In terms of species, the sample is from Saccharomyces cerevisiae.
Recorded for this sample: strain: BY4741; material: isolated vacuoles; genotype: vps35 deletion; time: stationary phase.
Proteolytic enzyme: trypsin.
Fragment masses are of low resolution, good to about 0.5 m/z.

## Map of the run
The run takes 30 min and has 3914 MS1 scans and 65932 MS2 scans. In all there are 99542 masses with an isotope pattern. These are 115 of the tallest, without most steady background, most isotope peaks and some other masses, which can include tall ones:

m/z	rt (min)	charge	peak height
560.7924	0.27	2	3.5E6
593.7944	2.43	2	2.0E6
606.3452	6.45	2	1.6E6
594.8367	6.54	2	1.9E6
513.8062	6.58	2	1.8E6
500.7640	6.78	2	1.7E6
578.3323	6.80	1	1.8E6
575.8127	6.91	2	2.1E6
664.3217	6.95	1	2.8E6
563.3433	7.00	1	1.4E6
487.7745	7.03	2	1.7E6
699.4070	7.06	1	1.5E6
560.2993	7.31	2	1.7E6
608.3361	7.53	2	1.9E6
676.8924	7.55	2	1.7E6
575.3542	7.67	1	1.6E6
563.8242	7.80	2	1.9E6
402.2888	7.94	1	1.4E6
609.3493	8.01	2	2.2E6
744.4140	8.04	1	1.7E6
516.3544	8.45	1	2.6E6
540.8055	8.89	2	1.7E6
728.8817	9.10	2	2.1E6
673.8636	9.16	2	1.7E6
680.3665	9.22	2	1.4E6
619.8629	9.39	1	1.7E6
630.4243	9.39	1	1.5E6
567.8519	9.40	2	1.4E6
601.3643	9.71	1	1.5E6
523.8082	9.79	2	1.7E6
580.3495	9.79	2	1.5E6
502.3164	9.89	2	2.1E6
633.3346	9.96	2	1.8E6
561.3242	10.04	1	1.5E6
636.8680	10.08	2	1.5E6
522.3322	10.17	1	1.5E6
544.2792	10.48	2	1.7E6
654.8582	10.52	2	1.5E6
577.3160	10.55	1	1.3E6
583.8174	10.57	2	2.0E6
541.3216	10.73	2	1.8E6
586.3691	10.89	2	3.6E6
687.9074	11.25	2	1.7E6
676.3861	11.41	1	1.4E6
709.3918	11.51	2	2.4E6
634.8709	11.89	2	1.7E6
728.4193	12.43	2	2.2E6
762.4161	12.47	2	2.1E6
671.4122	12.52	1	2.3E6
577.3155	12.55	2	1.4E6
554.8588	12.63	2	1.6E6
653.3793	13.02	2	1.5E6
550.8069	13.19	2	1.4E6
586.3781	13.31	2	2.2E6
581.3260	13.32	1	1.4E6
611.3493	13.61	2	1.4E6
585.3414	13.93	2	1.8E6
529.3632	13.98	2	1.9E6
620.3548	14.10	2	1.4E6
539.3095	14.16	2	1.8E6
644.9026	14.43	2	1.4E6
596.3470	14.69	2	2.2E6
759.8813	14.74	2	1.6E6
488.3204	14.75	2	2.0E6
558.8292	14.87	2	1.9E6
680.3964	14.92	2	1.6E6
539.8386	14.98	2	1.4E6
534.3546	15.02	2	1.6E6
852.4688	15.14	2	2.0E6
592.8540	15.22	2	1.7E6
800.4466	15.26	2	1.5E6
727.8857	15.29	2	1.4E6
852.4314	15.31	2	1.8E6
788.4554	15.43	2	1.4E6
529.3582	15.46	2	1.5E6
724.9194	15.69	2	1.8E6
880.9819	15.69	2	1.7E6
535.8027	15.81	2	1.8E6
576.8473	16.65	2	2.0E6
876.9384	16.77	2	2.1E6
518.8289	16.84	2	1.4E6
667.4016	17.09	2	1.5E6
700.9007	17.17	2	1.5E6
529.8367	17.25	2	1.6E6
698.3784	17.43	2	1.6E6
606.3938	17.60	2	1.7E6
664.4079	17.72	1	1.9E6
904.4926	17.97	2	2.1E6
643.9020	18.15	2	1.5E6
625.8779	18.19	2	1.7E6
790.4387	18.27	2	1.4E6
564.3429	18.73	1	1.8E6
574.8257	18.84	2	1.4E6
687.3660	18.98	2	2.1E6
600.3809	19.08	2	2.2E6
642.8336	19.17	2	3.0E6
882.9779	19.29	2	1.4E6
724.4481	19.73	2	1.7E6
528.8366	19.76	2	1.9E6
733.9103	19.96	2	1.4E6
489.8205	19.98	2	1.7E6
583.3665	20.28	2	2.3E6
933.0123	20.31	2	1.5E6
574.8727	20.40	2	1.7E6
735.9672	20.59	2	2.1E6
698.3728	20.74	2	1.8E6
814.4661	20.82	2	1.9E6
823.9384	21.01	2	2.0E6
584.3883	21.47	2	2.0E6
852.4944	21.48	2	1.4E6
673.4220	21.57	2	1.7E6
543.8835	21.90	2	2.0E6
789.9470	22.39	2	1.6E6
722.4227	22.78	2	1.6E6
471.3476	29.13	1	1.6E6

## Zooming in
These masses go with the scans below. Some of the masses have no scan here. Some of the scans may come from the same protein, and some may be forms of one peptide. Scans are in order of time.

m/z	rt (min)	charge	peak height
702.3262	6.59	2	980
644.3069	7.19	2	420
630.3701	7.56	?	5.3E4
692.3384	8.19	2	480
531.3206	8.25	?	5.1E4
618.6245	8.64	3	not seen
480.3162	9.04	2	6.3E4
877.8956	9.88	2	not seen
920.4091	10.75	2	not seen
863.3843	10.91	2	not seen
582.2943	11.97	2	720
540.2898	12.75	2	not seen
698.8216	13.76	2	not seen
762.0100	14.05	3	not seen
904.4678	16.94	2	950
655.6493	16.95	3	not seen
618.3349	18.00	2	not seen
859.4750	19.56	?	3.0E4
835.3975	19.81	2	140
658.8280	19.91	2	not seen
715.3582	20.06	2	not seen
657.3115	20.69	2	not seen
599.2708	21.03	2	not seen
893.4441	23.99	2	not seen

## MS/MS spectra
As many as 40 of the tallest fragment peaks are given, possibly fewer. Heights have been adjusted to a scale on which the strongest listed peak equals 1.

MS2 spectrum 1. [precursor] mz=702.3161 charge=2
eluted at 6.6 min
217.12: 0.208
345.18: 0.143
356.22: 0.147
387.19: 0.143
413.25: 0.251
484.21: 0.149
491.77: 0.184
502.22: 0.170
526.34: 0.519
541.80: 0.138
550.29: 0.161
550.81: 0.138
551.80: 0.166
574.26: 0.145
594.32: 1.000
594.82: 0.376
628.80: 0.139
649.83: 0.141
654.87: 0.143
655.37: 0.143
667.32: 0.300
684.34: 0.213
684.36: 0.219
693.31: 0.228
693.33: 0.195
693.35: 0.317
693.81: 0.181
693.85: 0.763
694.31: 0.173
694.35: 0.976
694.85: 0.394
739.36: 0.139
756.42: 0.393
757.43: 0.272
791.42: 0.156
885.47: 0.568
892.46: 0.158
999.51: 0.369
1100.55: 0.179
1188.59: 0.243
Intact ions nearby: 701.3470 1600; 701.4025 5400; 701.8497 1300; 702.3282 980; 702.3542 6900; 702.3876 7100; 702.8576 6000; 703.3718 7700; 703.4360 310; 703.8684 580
ID: SESTNETEIHEK
ID confidence: very strong
Ions assigned:
m/z 217.12: b2
m/z 387.19: b4-H2O
m/z 413.25: y3
m/z 502.22: b5-NH3
m/z 526.34: y4
m/z 541.80: y9-H2O++
m/z 550.81: y9++
m/z 594.32: y10++
m/z 649.83: y11-H2O++
m/z 655.37: y5
m/z 693.35: p-H2O++
m/z 739.36: y6-NH3
m/z 756.42: y6
m/z 885.47: y7
m/z 999.51: y8
m/z 1100.55: y9

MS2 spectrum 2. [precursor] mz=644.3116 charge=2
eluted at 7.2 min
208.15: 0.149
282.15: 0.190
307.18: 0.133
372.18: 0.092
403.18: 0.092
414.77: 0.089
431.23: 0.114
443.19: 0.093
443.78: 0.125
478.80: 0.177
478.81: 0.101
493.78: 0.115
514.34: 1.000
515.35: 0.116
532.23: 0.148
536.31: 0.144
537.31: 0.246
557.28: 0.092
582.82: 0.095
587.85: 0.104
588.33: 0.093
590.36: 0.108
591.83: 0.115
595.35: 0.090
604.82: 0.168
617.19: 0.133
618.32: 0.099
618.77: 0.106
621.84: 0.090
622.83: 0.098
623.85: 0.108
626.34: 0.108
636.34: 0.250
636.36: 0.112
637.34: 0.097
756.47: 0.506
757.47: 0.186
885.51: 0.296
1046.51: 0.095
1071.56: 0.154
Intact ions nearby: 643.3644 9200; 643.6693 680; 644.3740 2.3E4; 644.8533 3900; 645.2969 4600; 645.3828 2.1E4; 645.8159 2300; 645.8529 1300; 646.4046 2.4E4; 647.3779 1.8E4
ID: unknown

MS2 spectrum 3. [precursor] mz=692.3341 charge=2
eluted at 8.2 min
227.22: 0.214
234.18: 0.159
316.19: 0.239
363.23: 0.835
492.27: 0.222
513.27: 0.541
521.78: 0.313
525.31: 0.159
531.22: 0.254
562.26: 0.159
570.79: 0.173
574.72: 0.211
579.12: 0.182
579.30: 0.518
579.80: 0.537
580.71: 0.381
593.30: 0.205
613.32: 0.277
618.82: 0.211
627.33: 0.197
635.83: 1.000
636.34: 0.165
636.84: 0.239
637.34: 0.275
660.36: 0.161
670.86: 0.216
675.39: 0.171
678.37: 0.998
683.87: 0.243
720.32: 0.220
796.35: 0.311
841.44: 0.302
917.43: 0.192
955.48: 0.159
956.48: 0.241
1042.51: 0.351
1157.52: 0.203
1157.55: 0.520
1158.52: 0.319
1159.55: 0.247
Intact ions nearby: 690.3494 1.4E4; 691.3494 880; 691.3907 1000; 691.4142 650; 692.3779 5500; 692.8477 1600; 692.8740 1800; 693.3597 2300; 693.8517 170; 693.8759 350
ID: IIDSNYK[+58.0055]EESK
ID confidence: moderate
Ions assigned:
m/z 227.22: b2
m/z 234.18: y2
m/z 363.23: y3
m/z 492.27: y4
m/z 521.78: y8++
m/z 525.31: b5-H2O
m/z 579.30: y9++
m/z 635.83: y10++
m/z 660.36: y5-H2O
m/z 678.37: y5
m/z 841.44: y6
m/z 955.48: y7
m/z 1042.51: y8
m/z 1157.55: y9
m/z 1158.52: y9 13C

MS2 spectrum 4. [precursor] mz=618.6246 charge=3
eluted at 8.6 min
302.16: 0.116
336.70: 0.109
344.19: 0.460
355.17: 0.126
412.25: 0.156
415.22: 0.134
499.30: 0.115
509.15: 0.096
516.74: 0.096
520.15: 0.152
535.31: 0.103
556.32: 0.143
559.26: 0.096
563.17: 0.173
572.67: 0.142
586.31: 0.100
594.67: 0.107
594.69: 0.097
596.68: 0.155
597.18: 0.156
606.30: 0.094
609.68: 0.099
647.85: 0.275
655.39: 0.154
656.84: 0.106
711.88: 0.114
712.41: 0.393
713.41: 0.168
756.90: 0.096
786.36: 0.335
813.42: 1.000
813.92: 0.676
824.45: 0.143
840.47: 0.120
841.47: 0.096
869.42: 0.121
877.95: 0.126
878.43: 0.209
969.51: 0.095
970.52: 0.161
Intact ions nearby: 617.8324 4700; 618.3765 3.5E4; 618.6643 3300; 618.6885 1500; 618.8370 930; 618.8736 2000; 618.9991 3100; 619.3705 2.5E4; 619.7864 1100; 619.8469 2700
ID: VEDAQQDVEQGVGHTNK
ID confidence: very strong
Ions assigned:
m/z 344.19: b3
m/z 415.22: b4
m/z 499.30: y4
m/z 556.32: y5
m/z 655.39: y6
m/z 712.41: y7
m/z 713.41: y7 13C
m/z 786.36: b7
m/z 813.42: y15++
m/z 840.47: y8
m/z 877.95: y16++
m/z 969.51: y9

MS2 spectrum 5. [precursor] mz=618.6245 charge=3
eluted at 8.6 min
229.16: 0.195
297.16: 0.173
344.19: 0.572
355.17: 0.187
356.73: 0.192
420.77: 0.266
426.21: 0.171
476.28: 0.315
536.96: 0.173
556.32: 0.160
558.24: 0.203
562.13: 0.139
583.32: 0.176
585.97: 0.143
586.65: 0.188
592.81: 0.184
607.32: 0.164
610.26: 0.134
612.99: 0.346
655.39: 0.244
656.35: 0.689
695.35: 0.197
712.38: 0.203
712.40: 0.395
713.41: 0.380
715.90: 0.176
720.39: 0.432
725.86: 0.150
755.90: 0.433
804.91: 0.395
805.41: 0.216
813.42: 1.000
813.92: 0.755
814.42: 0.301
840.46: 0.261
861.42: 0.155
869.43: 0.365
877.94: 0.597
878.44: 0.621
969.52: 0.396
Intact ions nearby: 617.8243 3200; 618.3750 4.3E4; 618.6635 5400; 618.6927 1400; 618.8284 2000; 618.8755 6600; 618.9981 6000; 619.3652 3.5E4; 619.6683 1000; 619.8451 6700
Same precursor as scan 4 and at about the same time. The peaks in common include that scan's b3, y5, y6, y7, y8, y9, y15++ and y16++.
ID: VEDAQQDVEQGVGHTNK
ID confidence: very strong
Ions assigned:
m/z 229.16: b2
m/z 344.19: b3
m/z 356.73: y7++
m/z 420.77: y8++
m/z 556.32: y5
m/z 583.32: y11-H2O++
m/z 585.97: y16+++
m/z 612.99: p-H2O+++
m/z 655.39: y6
m/z 656.35: y12++
m/z 695.35: y7-NH3
m/z 712.40: y7
m/z 720.39: y13++
m/z 755.90: y14++
m/z 813.42: y15++
m/z 840.46: y8
m/z 877.94: y16++
m/z 969.52: y9

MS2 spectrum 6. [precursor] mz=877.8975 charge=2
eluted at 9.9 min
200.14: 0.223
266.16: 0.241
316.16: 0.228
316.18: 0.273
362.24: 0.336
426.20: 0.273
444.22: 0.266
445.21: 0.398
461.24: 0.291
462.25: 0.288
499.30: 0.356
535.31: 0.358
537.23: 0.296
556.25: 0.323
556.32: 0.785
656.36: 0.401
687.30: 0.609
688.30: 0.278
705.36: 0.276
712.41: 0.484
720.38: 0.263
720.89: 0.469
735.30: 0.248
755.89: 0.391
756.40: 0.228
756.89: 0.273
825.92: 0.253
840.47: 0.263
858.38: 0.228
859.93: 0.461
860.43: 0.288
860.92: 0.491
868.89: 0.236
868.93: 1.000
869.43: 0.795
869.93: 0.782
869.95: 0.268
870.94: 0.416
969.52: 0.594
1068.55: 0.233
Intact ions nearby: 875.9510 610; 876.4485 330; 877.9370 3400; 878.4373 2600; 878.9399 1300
Against scan 5, this peptide measures about 99.07 Da lighter. Shared peaks include that scan's y5, y7, y8, y9, y12++, y13++ and y14++.
ID: EDAQQDVEQGVGHTNK
ID confidence: very strong
Ions assigned:
m/z 316.18: b3
m/z 362.24: y3
m/z 426.20: b4-H2O
m/z 444.22: b4
m/z 499.30: y4
m/z 556.32: y5
m/z 656.36: y12++
m/z 687.30: b6
m/z 688.30: b6 13C
m/z 712.41: y7
m/z 720.38: y13++
m/z 755.89: y14++
m/z 840.47: y8
m/z 868.93: p-H2O++
m/z 969.52: y9
m/z 1068.55: y10

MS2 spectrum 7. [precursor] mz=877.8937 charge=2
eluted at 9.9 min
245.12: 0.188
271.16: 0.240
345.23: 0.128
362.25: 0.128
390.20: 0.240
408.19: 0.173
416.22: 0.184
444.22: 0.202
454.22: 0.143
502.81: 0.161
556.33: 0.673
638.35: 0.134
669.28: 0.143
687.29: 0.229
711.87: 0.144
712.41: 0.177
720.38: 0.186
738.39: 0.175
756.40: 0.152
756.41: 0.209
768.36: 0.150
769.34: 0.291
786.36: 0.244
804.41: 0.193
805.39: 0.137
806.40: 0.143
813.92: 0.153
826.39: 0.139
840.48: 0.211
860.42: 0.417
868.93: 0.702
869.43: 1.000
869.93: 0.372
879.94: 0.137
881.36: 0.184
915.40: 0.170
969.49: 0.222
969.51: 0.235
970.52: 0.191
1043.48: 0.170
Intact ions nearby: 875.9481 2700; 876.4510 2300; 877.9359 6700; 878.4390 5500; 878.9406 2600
Same precursor as scan 6 and at about the same time. Shared peaks include scan 6's b4, b6, y3, y5, y7, y8, y9 and y13++.
ID: EDAQQDVEQGVGHTNK
ID confidence: strong
Ions assigned:
m/z 245.12: b2
m/z 345.23: y3-NH3
m/z 362.25: y3
m/z 416.22: a4
m/z 444.22: b4
m/z 556.33: y5
m/z 638.35: y6-NH3
m/z 669.28: b6-H2O
m/z 687.29: b6
m/z 712.41: y7
m/z 720.38: y13++
m/z 768.36: b7-H2O
m/z 769.34: b7-NH3
m/z 786.36: b7
m/z 840.48: y8
m/z 868.93: p-H2O++
m/z 915.40: b8
m/z 969.51: y9
m/z 1043.48: b9

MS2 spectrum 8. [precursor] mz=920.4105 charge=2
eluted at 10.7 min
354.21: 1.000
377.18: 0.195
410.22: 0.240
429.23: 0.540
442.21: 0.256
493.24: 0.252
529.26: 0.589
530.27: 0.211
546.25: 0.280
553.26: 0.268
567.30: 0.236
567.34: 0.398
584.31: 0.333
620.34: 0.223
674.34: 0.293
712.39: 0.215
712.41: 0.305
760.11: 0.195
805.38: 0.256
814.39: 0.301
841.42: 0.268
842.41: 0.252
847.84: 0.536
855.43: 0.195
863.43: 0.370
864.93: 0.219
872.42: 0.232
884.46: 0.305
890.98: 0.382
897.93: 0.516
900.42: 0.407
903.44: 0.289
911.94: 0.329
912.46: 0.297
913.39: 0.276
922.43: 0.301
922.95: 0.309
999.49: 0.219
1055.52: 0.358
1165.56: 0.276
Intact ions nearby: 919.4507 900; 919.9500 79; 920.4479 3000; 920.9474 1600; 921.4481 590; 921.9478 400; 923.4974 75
ID: NVEDAQQDVEQGVGHTN
ID confidence: strong
Ions assigned:
m/z 354.21: y3-NH3
m/z 410.22: y4-H2O
m/z 529.26: b5
m/z 530.27: b5 13C
m/z 567.30: y6-NH3
m/z 584.31: y6
m/z 712.41: y7
m/z 841.42: y8
m/z 863.43: y16++
m/z 872.42: a8
m/z 900.42: b8
m/z 999.49: b9
m/z 1055.52: y10
m/z 1165.56: y11-H2O

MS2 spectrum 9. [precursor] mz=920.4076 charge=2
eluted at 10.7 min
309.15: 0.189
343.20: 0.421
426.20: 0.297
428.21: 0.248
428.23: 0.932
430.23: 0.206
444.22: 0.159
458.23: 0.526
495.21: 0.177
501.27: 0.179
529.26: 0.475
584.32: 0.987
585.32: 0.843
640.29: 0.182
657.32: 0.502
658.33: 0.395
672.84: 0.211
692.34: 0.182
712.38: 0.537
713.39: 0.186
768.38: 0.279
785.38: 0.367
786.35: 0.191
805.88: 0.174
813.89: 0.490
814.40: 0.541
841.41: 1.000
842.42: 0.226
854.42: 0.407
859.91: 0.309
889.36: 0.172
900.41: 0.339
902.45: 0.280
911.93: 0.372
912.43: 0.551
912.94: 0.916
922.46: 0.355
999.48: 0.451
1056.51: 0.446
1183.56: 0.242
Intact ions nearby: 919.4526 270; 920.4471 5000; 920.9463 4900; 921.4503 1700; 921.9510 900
Same precursor as scan 8 and at about the same time. Shared peaks include scan 8's b5, b8, b9, y6, y7 and y8.
ID: NVEDAQQDVEQGVGHTN
ID confidence: very strong
Ions assigned:
m/z 343.20: b3
m/z 428.23: y4
m/z 430.23: a4
m/z 458.23: b4
m/z 501.27: a5
m/z 529.26: b5
m/z 584.32: y6
m/z 640.29: b6-NH3
m/z 657.32: b6
m/z 712.38: y7
m/z 713.39: y7 13C
m/z 768.38: b7-NH3
m/z 785.38: b7
m/z 786.35: b7 13C
m/z 813.89: y15++
m/z 841.41: y8
m/z 842.42: y8 13C
m/z 854.42: b16++ or y16-H2O++
m/z 900.41: b8
m/z 999.48: b9
m/z 1183.56: y11

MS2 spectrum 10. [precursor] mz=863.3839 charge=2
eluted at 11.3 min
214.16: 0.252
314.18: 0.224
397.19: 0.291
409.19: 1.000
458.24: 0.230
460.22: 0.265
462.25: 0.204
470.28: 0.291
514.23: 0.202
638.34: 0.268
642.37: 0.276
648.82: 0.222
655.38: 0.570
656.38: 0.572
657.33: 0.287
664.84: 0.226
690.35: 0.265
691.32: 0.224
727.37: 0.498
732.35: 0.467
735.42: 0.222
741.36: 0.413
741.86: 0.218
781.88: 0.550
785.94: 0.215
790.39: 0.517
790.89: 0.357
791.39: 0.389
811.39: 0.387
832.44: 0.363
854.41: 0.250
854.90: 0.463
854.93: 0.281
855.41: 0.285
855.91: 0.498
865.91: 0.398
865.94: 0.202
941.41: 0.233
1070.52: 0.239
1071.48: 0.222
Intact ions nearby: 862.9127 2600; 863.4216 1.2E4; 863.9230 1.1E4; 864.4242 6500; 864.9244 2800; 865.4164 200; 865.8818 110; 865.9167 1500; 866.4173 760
Against scan 9, this peptide measures about 114.05 Da lighter. The peaks in common include that scan's b4. Shifted by that mass: scan 9's y4 to 314.18 (y3 here), y6 to 470.28 (y5 here), y8 to 727.37 (y7 here).
ID: NVEDAQQDVEQGVGHT
ID confidence: moderate
Ions assigned:
m/z 214.16: b2
m/z 314.18: y3
m/z 458.24: b4
m/z 470.28: y5
m/z 727.37: y7
m/z 854.41: p-H2O++
m/z 941.41: y9

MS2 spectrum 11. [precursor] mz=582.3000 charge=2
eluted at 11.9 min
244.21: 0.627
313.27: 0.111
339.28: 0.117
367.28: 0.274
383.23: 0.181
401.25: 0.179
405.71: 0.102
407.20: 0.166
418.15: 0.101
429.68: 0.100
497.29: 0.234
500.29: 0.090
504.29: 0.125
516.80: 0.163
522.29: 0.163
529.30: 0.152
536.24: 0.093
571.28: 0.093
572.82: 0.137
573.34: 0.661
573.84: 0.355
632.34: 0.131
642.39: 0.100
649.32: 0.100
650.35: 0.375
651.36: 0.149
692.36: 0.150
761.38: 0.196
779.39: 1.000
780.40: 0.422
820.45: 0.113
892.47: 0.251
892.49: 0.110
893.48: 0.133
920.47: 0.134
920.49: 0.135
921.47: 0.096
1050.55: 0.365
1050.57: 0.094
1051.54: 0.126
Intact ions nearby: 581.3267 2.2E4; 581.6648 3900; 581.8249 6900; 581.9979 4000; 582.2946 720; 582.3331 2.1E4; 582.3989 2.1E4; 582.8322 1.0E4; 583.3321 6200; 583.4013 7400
ID: IGTIEQYDPK
ID confidence: very strong
Ions assigned:
m/z 244.21: y2 or a3
m/z 367.28: b4-H2O
m/z 497.29: y8++ or b5-NH3
m/z 504.29: y4-H2O
m/z 522.29: y4
m/z 573.34: p-H2O++
m/z 632.34: y5-H2O
m/z 642.39: b6
m/z 650.35: y5
m/z 651.36: y5 13C
m/z 761.38: y6-H2O
m/z 779.39: y6
m/z 780.40: y6 13C
m/z 892.47: y7
m/z 920.49: b8
m/z 921.47: b8 13C
m/z 1050.55: y9

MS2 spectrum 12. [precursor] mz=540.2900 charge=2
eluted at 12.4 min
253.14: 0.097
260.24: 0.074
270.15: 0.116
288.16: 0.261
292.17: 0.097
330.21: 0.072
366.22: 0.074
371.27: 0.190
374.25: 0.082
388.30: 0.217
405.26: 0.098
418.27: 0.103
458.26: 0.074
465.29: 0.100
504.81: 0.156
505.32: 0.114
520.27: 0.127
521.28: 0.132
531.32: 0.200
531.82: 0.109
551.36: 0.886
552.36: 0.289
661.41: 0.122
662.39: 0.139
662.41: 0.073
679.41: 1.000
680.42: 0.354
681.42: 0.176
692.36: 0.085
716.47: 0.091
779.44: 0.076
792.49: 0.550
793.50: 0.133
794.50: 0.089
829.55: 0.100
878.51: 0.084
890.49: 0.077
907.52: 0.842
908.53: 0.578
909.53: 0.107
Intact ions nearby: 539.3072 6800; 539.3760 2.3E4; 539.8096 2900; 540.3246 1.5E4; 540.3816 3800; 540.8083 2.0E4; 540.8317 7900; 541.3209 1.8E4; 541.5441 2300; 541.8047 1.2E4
ID: ATDLQYQLK
ID confidence: very strong
Ions assigned:
m/z 270.15: b3-H2O
m/z 288.16: b3
m/z 371.27: y3-NH3
m/z 388.30: y3
m/z 504.81: y8++
m/z 531.32: p-H2O++
m/z 551.36: y4
m/z 552.36: y4 13C
m/z 661.41: y5-H2O
m/z 662.39: y5-NH3
m/z 679.41: y5
m/z 680.42: y5 13C
m/z 692.36: b6
m/z 792.49: y6
m/z 793.50: y6 13C
m/z 890.49: y7-NH3
m/z 907.52: y7
m/z 908.53: y7 13C

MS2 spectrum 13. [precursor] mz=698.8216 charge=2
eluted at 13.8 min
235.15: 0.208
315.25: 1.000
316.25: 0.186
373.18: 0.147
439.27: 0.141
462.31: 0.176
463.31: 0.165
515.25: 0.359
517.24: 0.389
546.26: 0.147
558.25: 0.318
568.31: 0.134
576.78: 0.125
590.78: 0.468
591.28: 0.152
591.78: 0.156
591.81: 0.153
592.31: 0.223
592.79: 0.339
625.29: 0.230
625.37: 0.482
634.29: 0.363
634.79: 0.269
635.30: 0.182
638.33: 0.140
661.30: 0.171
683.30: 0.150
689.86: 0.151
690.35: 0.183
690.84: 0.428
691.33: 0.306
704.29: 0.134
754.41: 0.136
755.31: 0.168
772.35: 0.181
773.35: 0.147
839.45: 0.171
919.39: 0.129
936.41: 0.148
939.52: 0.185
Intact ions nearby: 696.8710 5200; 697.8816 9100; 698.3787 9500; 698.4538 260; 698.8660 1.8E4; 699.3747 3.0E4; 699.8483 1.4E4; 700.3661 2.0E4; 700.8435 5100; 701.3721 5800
ID: DVANDQEYFKPA
ID confidence: very strong
Ions assigned:
m/z 315.25: y3
m/z 462.31: y4
m/z 515.25: b5
m/z 625.37: y5
m/z 689.86: p-H2O++
m/z 754.41: y6
m/z 755.31: b7-NH3
m/z 772.35: b7

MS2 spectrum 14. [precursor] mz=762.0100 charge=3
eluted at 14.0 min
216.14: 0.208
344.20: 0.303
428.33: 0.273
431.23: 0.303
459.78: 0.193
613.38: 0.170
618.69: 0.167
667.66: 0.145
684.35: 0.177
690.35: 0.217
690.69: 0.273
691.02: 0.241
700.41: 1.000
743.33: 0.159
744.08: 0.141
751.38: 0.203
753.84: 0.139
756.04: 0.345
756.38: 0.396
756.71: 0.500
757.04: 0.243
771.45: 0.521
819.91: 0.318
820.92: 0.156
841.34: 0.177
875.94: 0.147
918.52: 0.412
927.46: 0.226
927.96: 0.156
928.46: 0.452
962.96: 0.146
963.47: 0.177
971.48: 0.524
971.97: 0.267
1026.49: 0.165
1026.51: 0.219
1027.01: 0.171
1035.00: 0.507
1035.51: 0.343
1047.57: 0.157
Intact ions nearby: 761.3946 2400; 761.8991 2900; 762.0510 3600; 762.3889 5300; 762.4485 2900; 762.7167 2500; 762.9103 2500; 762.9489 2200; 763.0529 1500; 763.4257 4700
ID: SQQSSQDNTNFEFASSTLHR
ID confidence: strong
Ions assigned:
m/z 216.14: b2
m/z 344.20: b3
m/z 431.23: b4
m/z 459.78: y8++
m/z 613.38: y5
m/z 690.69: y18+++
m/z 700.41: y6
m/z 743.33: b7-H2O
m/z 753.84: y13-NH3++ or y13-H2O++
m/z 756.38: p-H2O+++
m/z 771.45: y7
m/z 819.91: y14++
m/z 918.52: y8
m/z 927.46: y16++
m/z 1035.00: y18++
m/z 1047.57: y9

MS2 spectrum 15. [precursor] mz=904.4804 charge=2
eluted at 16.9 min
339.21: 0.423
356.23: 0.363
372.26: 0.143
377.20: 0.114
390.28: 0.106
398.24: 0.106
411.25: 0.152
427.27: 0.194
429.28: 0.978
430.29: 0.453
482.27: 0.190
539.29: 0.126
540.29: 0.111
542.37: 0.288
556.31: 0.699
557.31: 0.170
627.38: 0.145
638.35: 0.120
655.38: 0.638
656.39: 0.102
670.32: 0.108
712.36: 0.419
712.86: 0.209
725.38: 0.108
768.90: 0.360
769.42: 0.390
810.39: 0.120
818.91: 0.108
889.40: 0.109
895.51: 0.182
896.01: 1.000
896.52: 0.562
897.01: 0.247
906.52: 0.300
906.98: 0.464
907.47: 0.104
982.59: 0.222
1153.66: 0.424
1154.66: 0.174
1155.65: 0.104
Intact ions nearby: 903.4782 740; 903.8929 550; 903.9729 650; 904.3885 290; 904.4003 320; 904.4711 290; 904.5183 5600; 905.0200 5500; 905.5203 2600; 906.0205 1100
ID: QNLAEVNGPETLIGPGAK
ID confidence: very strong
Ions assigned:
m/z 339.21: b3-NH3
m/z 356.23: b3
m/z 372.26: y4
m/z 411.25: y5-H2O
m/z 427.27: b4
m/z 429.28: y5
m/z 539.29: b5-NH3
m/z 542.37: y6
m/z 556.31: b5
m/z 557.31: b5 13C
m/z 627.38: a6
m/z 638.35: b6-NH3
m/z 655.38: b6 or y7
m/z 769.42: b7
m/z 906.52: b9-NH3
m/z 982.59: y10
m/z 1153.66: y12
m/z 1154.66: y12 13C

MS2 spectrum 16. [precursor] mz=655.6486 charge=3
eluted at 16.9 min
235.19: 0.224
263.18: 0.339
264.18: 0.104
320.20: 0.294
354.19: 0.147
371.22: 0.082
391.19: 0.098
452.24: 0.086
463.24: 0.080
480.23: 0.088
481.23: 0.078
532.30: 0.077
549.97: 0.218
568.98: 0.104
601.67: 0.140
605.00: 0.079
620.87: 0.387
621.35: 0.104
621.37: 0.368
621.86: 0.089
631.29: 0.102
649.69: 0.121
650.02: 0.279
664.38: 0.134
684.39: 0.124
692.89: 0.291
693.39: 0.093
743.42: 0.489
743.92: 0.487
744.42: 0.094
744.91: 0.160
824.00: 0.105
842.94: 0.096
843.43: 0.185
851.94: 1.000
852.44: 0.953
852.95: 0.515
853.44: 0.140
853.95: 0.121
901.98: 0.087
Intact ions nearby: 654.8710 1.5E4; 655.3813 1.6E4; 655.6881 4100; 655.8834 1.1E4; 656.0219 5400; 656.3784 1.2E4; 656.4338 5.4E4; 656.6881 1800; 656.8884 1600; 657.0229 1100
ID: YVGC[+57.0215]TGSPAGSHTIMWLK
ID confidence: strong
Ions assigned:
m/z 235.19: a2
m/z 263.18: b2
m/z 320.20: b3
m/z 452.24: a4
m/z 480.23: b4
m/z 620.87: y11++
m/z 650.02: p-H2O+++
m/z 664.38: y12++
m/z 692.89: y13++
m/z 743.42: y14++
m/z 851.94: y16++

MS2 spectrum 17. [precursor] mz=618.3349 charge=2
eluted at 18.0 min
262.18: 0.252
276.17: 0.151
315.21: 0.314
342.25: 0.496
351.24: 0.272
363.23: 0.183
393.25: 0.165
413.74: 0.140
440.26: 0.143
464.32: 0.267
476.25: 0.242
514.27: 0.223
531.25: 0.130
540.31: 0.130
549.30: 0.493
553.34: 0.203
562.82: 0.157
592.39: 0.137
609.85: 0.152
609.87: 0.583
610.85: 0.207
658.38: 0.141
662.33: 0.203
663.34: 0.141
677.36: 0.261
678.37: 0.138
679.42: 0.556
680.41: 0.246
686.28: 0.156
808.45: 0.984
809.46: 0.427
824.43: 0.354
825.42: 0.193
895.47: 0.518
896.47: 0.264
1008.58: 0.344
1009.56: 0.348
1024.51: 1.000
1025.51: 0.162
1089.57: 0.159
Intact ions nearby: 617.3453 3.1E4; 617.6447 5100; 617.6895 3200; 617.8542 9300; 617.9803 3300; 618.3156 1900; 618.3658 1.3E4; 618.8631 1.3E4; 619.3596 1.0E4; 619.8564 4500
ID: LNSLESQIFGK
ID confidence: very strong
Ions assigned:
m/z 315.21: b3
m/z 351.24: y3
m/z 464.32: y4
m/z 540.31: b5-NH3
m/z 592.39: y5
m/z 679.42: y6
m/z 680.41: y6 13C
m/z 808.45: y7
m/z 809.46: y7 13C
m/z 1008.58: y9
m/z 1089.57: b10

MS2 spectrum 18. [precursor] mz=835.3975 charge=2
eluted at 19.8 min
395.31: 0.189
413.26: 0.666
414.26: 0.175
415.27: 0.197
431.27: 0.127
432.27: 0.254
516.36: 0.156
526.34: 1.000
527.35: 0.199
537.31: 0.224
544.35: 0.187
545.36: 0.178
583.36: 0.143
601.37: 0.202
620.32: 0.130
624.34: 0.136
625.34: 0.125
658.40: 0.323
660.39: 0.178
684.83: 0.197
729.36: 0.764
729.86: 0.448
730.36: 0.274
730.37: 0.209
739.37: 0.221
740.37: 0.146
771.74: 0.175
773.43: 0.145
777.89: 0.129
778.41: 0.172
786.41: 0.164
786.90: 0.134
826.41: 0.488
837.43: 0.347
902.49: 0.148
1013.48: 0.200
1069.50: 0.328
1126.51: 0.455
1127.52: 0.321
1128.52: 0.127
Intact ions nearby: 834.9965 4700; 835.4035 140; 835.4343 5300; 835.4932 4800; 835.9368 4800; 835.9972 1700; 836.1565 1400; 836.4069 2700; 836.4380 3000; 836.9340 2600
ID: VIMSIGGWSDSENFK
ID confidence: very strong
Ions assigned:
m/z 413.26: b4-H2O
m/z 414.26: b4-H2O 13C
m/z 431.27: b4
m/z 516.36: a5
m/z 526.34: b5-H2O
m/z 527.35: b5-H2O 13C
m/z 537.31: y4
m/z 544.35: b5
m/z 583.36: b6-H2O
m/z 601.37: b6
m/z 620.32: y11++
m/z 624.34: y5
m/z 658.40: b7
m/z 729.36: y13++
m/z 739.37: y6
m/z 1069.50: y9
m/z 1126.51: y10
m/z 1127.52: y10 13C

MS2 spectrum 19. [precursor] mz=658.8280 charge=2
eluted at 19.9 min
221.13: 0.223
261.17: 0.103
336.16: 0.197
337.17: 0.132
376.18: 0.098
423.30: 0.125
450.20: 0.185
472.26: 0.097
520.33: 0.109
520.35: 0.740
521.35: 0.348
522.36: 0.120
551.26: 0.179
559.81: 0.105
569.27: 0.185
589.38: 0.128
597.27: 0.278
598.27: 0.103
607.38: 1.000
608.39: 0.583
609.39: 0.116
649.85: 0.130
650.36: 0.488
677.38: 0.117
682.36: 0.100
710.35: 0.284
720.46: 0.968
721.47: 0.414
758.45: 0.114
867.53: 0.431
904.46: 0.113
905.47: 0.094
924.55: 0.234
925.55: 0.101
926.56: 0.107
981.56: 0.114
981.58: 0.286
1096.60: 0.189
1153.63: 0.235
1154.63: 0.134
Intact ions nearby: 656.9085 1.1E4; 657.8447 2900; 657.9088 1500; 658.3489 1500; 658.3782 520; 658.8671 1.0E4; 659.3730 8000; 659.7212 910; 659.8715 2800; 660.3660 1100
ID: YGDGGFLSPYLK
ID confidence: very strong
Ions assigned:
m/z 221.13: b2
m/z 336.16: b3
m/z 376.18: b4-NH3
m/z 423.30: y3
m/z 450.20: b5
m/z 520.35: y4
m/z 521.35: y4 13C
m/z 569.27: a6
m/z 589.38: y5-H2O
m/z 597.27: b6
m/z 598.27: b6 13C
m/z 607.38: y5
m/z 649.85: p-H2O++
m/z 682.36: a7
m/z 710.35: b7
m/z 720.46: y6
m/z 721.47: y6 13C
m/z 867.53: y7
m/z 924.55: y8
m/z 925.55: y8 13C
m/z 981.58: y9
m/z 1096.60: y10
m/z 1153.63: y11
m/z 1154.63: y11 13C

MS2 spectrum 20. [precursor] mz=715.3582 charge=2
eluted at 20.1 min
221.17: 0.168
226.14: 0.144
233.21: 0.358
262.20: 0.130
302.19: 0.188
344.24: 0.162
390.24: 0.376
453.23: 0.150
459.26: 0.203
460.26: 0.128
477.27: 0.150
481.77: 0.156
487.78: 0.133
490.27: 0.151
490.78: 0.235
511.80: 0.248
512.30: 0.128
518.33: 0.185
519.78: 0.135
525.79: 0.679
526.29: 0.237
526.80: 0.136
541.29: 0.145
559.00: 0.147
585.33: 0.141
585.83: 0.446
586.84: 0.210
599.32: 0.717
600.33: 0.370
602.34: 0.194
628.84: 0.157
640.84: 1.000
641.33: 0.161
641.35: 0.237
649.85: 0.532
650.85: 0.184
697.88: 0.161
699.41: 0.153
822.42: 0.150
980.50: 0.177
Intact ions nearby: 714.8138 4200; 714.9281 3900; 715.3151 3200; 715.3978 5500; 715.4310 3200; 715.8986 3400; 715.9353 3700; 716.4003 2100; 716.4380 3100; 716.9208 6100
ID: LFESLHDHAFTL
ID confidence: very strong
Ions assigned:
m/z 233.21: y2 or a2
m/z 390.24: b3
m/z 459.26: b4-H2O
m/z 477.27: b4
m/z 525.79: b9++
m/z 585.33: y10++
m/z 599.32: b10++
m/z 649.85: b11++ or y11-H2O++
m/z 822.42: y7-H2O

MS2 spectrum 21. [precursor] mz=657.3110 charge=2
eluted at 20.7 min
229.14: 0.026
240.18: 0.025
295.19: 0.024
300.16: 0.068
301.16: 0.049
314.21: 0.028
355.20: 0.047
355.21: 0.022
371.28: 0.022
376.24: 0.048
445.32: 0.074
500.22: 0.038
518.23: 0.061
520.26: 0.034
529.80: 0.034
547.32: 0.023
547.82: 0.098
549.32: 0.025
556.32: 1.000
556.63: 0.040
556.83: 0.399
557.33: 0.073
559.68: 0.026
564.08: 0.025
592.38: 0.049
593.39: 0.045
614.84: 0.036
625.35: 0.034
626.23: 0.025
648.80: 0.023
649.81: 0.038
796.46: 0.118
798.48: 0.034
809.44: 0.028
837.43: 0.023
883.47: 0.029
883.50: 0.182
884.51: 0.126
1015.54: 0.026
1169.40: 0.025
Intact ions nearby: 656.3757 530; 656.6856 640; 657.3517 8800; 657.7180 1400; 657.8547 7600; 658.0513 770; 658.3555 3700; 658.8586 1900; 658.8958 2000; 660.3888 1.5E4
ID: SDPMSGFFGLQK
ID confidence: very strong
Ions assigned:
m/z 300.16: b3
m/z 371.28: y3-NH3
m/z 445.32: y4
m/z 500.22: b5-H2O
m/z 518.23: b5
m/z 556.32: y10++
m/z 592.38: y5
m/z 796.46: y7
m/z 883.50: y8
m/z 884.51: y8 13C

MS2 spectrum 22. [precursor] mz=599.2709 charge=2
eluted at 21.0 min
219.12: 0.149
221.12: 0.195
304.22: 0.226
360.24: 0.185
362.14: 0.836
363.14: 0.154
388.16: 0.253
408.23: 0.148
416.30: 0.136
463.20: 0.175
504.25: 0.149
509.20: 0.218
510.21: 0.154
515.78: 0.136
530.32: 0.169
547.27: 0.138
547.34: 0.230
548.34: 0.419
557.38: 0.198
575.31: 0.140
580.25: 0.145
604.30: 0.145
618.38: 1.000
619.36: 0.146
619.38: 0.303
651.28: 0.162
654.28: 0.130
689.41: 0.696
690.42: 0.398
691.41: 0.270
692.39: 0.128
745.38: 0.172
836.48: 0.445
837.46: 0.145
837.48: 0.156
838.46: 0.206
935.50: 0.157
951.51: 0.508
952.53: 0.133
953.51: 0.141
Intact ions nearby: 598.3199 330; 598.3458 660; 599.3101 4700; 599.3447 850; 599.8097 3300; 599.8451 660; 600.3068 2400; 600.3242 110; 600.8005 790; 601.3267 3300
ID: DMDFAAMLQR
ID confidence: very strong
Ions assigned:
m/z 219.12: a2
m/z 362.14: b3
m/z 363.14: b3 13C
m/z 416.30: y3
m/z 509.20: b4
m/z 530.32: y4-NH3
m/z 547.34: y4
m/z 580.25: b5
m/z 618.38: y5
m/z 619.36: y5 13C
m/z 651.28: b6
m/z 689.41: y6
m/z 690.42: y6 13C
m/z 836.48: y7
m/z 837.46: y7 13C
m/z 951.51: y8
m/z 952.53: y8 13C

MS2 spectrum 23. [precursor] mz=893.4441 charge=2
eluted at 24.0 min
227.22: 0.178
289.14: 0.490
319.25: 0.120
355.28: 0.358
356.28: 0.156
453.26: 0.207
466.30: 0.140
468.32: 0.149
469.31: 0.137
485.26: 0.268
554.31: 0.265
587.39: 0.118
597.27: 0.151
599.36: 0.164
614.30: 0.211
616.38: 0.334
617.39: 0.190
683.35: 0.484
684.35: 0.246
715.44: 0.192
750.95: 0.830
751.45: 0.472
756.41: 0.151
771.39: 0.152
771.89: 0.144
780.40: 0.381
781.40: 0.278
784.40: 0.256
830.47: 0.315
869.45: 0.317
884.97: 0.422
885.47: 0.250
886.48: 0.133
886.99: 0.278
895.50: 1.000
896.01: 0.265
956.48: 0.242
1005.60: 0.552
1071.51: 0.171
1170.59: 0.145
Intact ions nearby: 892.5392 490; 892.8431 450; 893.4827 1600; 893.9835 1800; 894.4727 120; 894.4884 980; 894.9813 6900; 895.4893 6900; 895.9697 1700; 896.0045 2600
ID: LLQNFVDSSVETMFR
ID confidence: very strong
Ions assigned:
m/z 227.22: b2
m/z 355.28: b3
m/z 453.26: y3
m/z 469.31: b4
m/z 554.31: y4
m/z 599.36: b5-NH3
m/z 616.38: b5
m/z 683.35: y5
m/z 684.35: y5 13C
m/z 715.44: b6
m/z 771.39: y13-H2O++
m/z 780.40: y13++
m/z 830.47: b7
m/z 869.45: y7
m/z 956.48: y8
m/z 1071.51: y9
m/z 1170.59: y10

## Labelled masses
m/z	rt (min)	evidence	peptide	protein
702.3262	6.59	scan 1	SESTNETEIHEK	ALR1
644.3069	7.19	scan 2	unassigned	-
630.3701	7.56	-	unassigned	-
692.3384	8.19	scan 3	IIDSNYK[+58.0055]EESK (uncertain)	SSO2, if the peptide is right
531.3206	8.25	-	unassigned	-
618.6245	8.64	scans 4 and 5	VEDAQQDVEQGVGHTNK	SSO2
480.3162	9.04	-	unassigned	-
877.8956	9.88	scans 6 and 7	EDAQQDVEQGVGHTNK	SSO2
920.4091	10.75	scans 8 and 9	NVEDAQQDVEQGVGHTN	SSO2
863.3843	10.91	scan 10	NVEDAQQDVEQGVGHT (uncertain)	SSO2, if the peptide is right
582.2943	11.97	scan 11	IGTIEQYDPK	CTS2
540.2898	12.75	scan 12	ATDLQYQLK	SSO2
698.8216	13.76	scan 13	DVANDQEYFKPA	DPH5
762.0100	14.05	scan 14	SQQSSQDNTNFEFASSTLHR	SPT3
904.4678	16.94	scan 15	QNLAEVNGPETLIGPGAK	COX4
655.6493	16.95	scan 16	YVGC[+57.0215]TGSPAGSHTIMWLK	COX4
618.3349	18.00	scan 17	LNSLESQIFGK	CTS2
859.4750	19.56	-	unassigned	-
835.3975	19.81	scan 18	VIMSIGGWSDSENFK	CTS2
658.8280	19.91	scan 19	YGDGGFLSPYLK	CTS2
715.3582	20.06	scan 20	LFESLHDHAFTL	DPM1
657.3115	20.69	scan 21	SDPMSGFFGLQK	DPM1
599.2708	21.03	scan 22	DMDFAAMLQR	ALR1 (or a close relative)
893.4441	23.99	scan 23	LLQNFVDSSVETMFR	CTS2

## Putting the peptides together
- Scans 1 and 22: 2 peptides of Magnesium transporter ALR1 (ALR1, Q08269). These scans cover residues 355-366 and 598-607 of its 859 residues. 1 of the peptides could also come from a close relative.
- Scans 4, 5, 6, 7, 8, 9 and 12: 4 peptides of Protein SSO2 (SSO2, P39926). These scans cover residues 91-99 and 238-255 of its 295 residues. Scans 3 and 10 may belong here too.
- Scans 11, 17, 18, 19 and 23: 5 peptides of Sporulation-specific chitinase 2 (CTS2, Q06350). These scans cover residues 176-190, 198-212, 246-256, 397-406 and 493-504 of its 511 residues.
- Scans 15 and 16: 2 peptides of Cytochrome c oxidase subunit 4, mitochondrial (COX4, P04037). These scans cover residues 35-52 and 108-125 of its 155 residues.
- Scans 20 and 21: 2 peptides of Dolichol-phosphate mannosyltransferase (DPM1, P14020). These scans cover residues 108-119 and 155-166 of its 267 residues.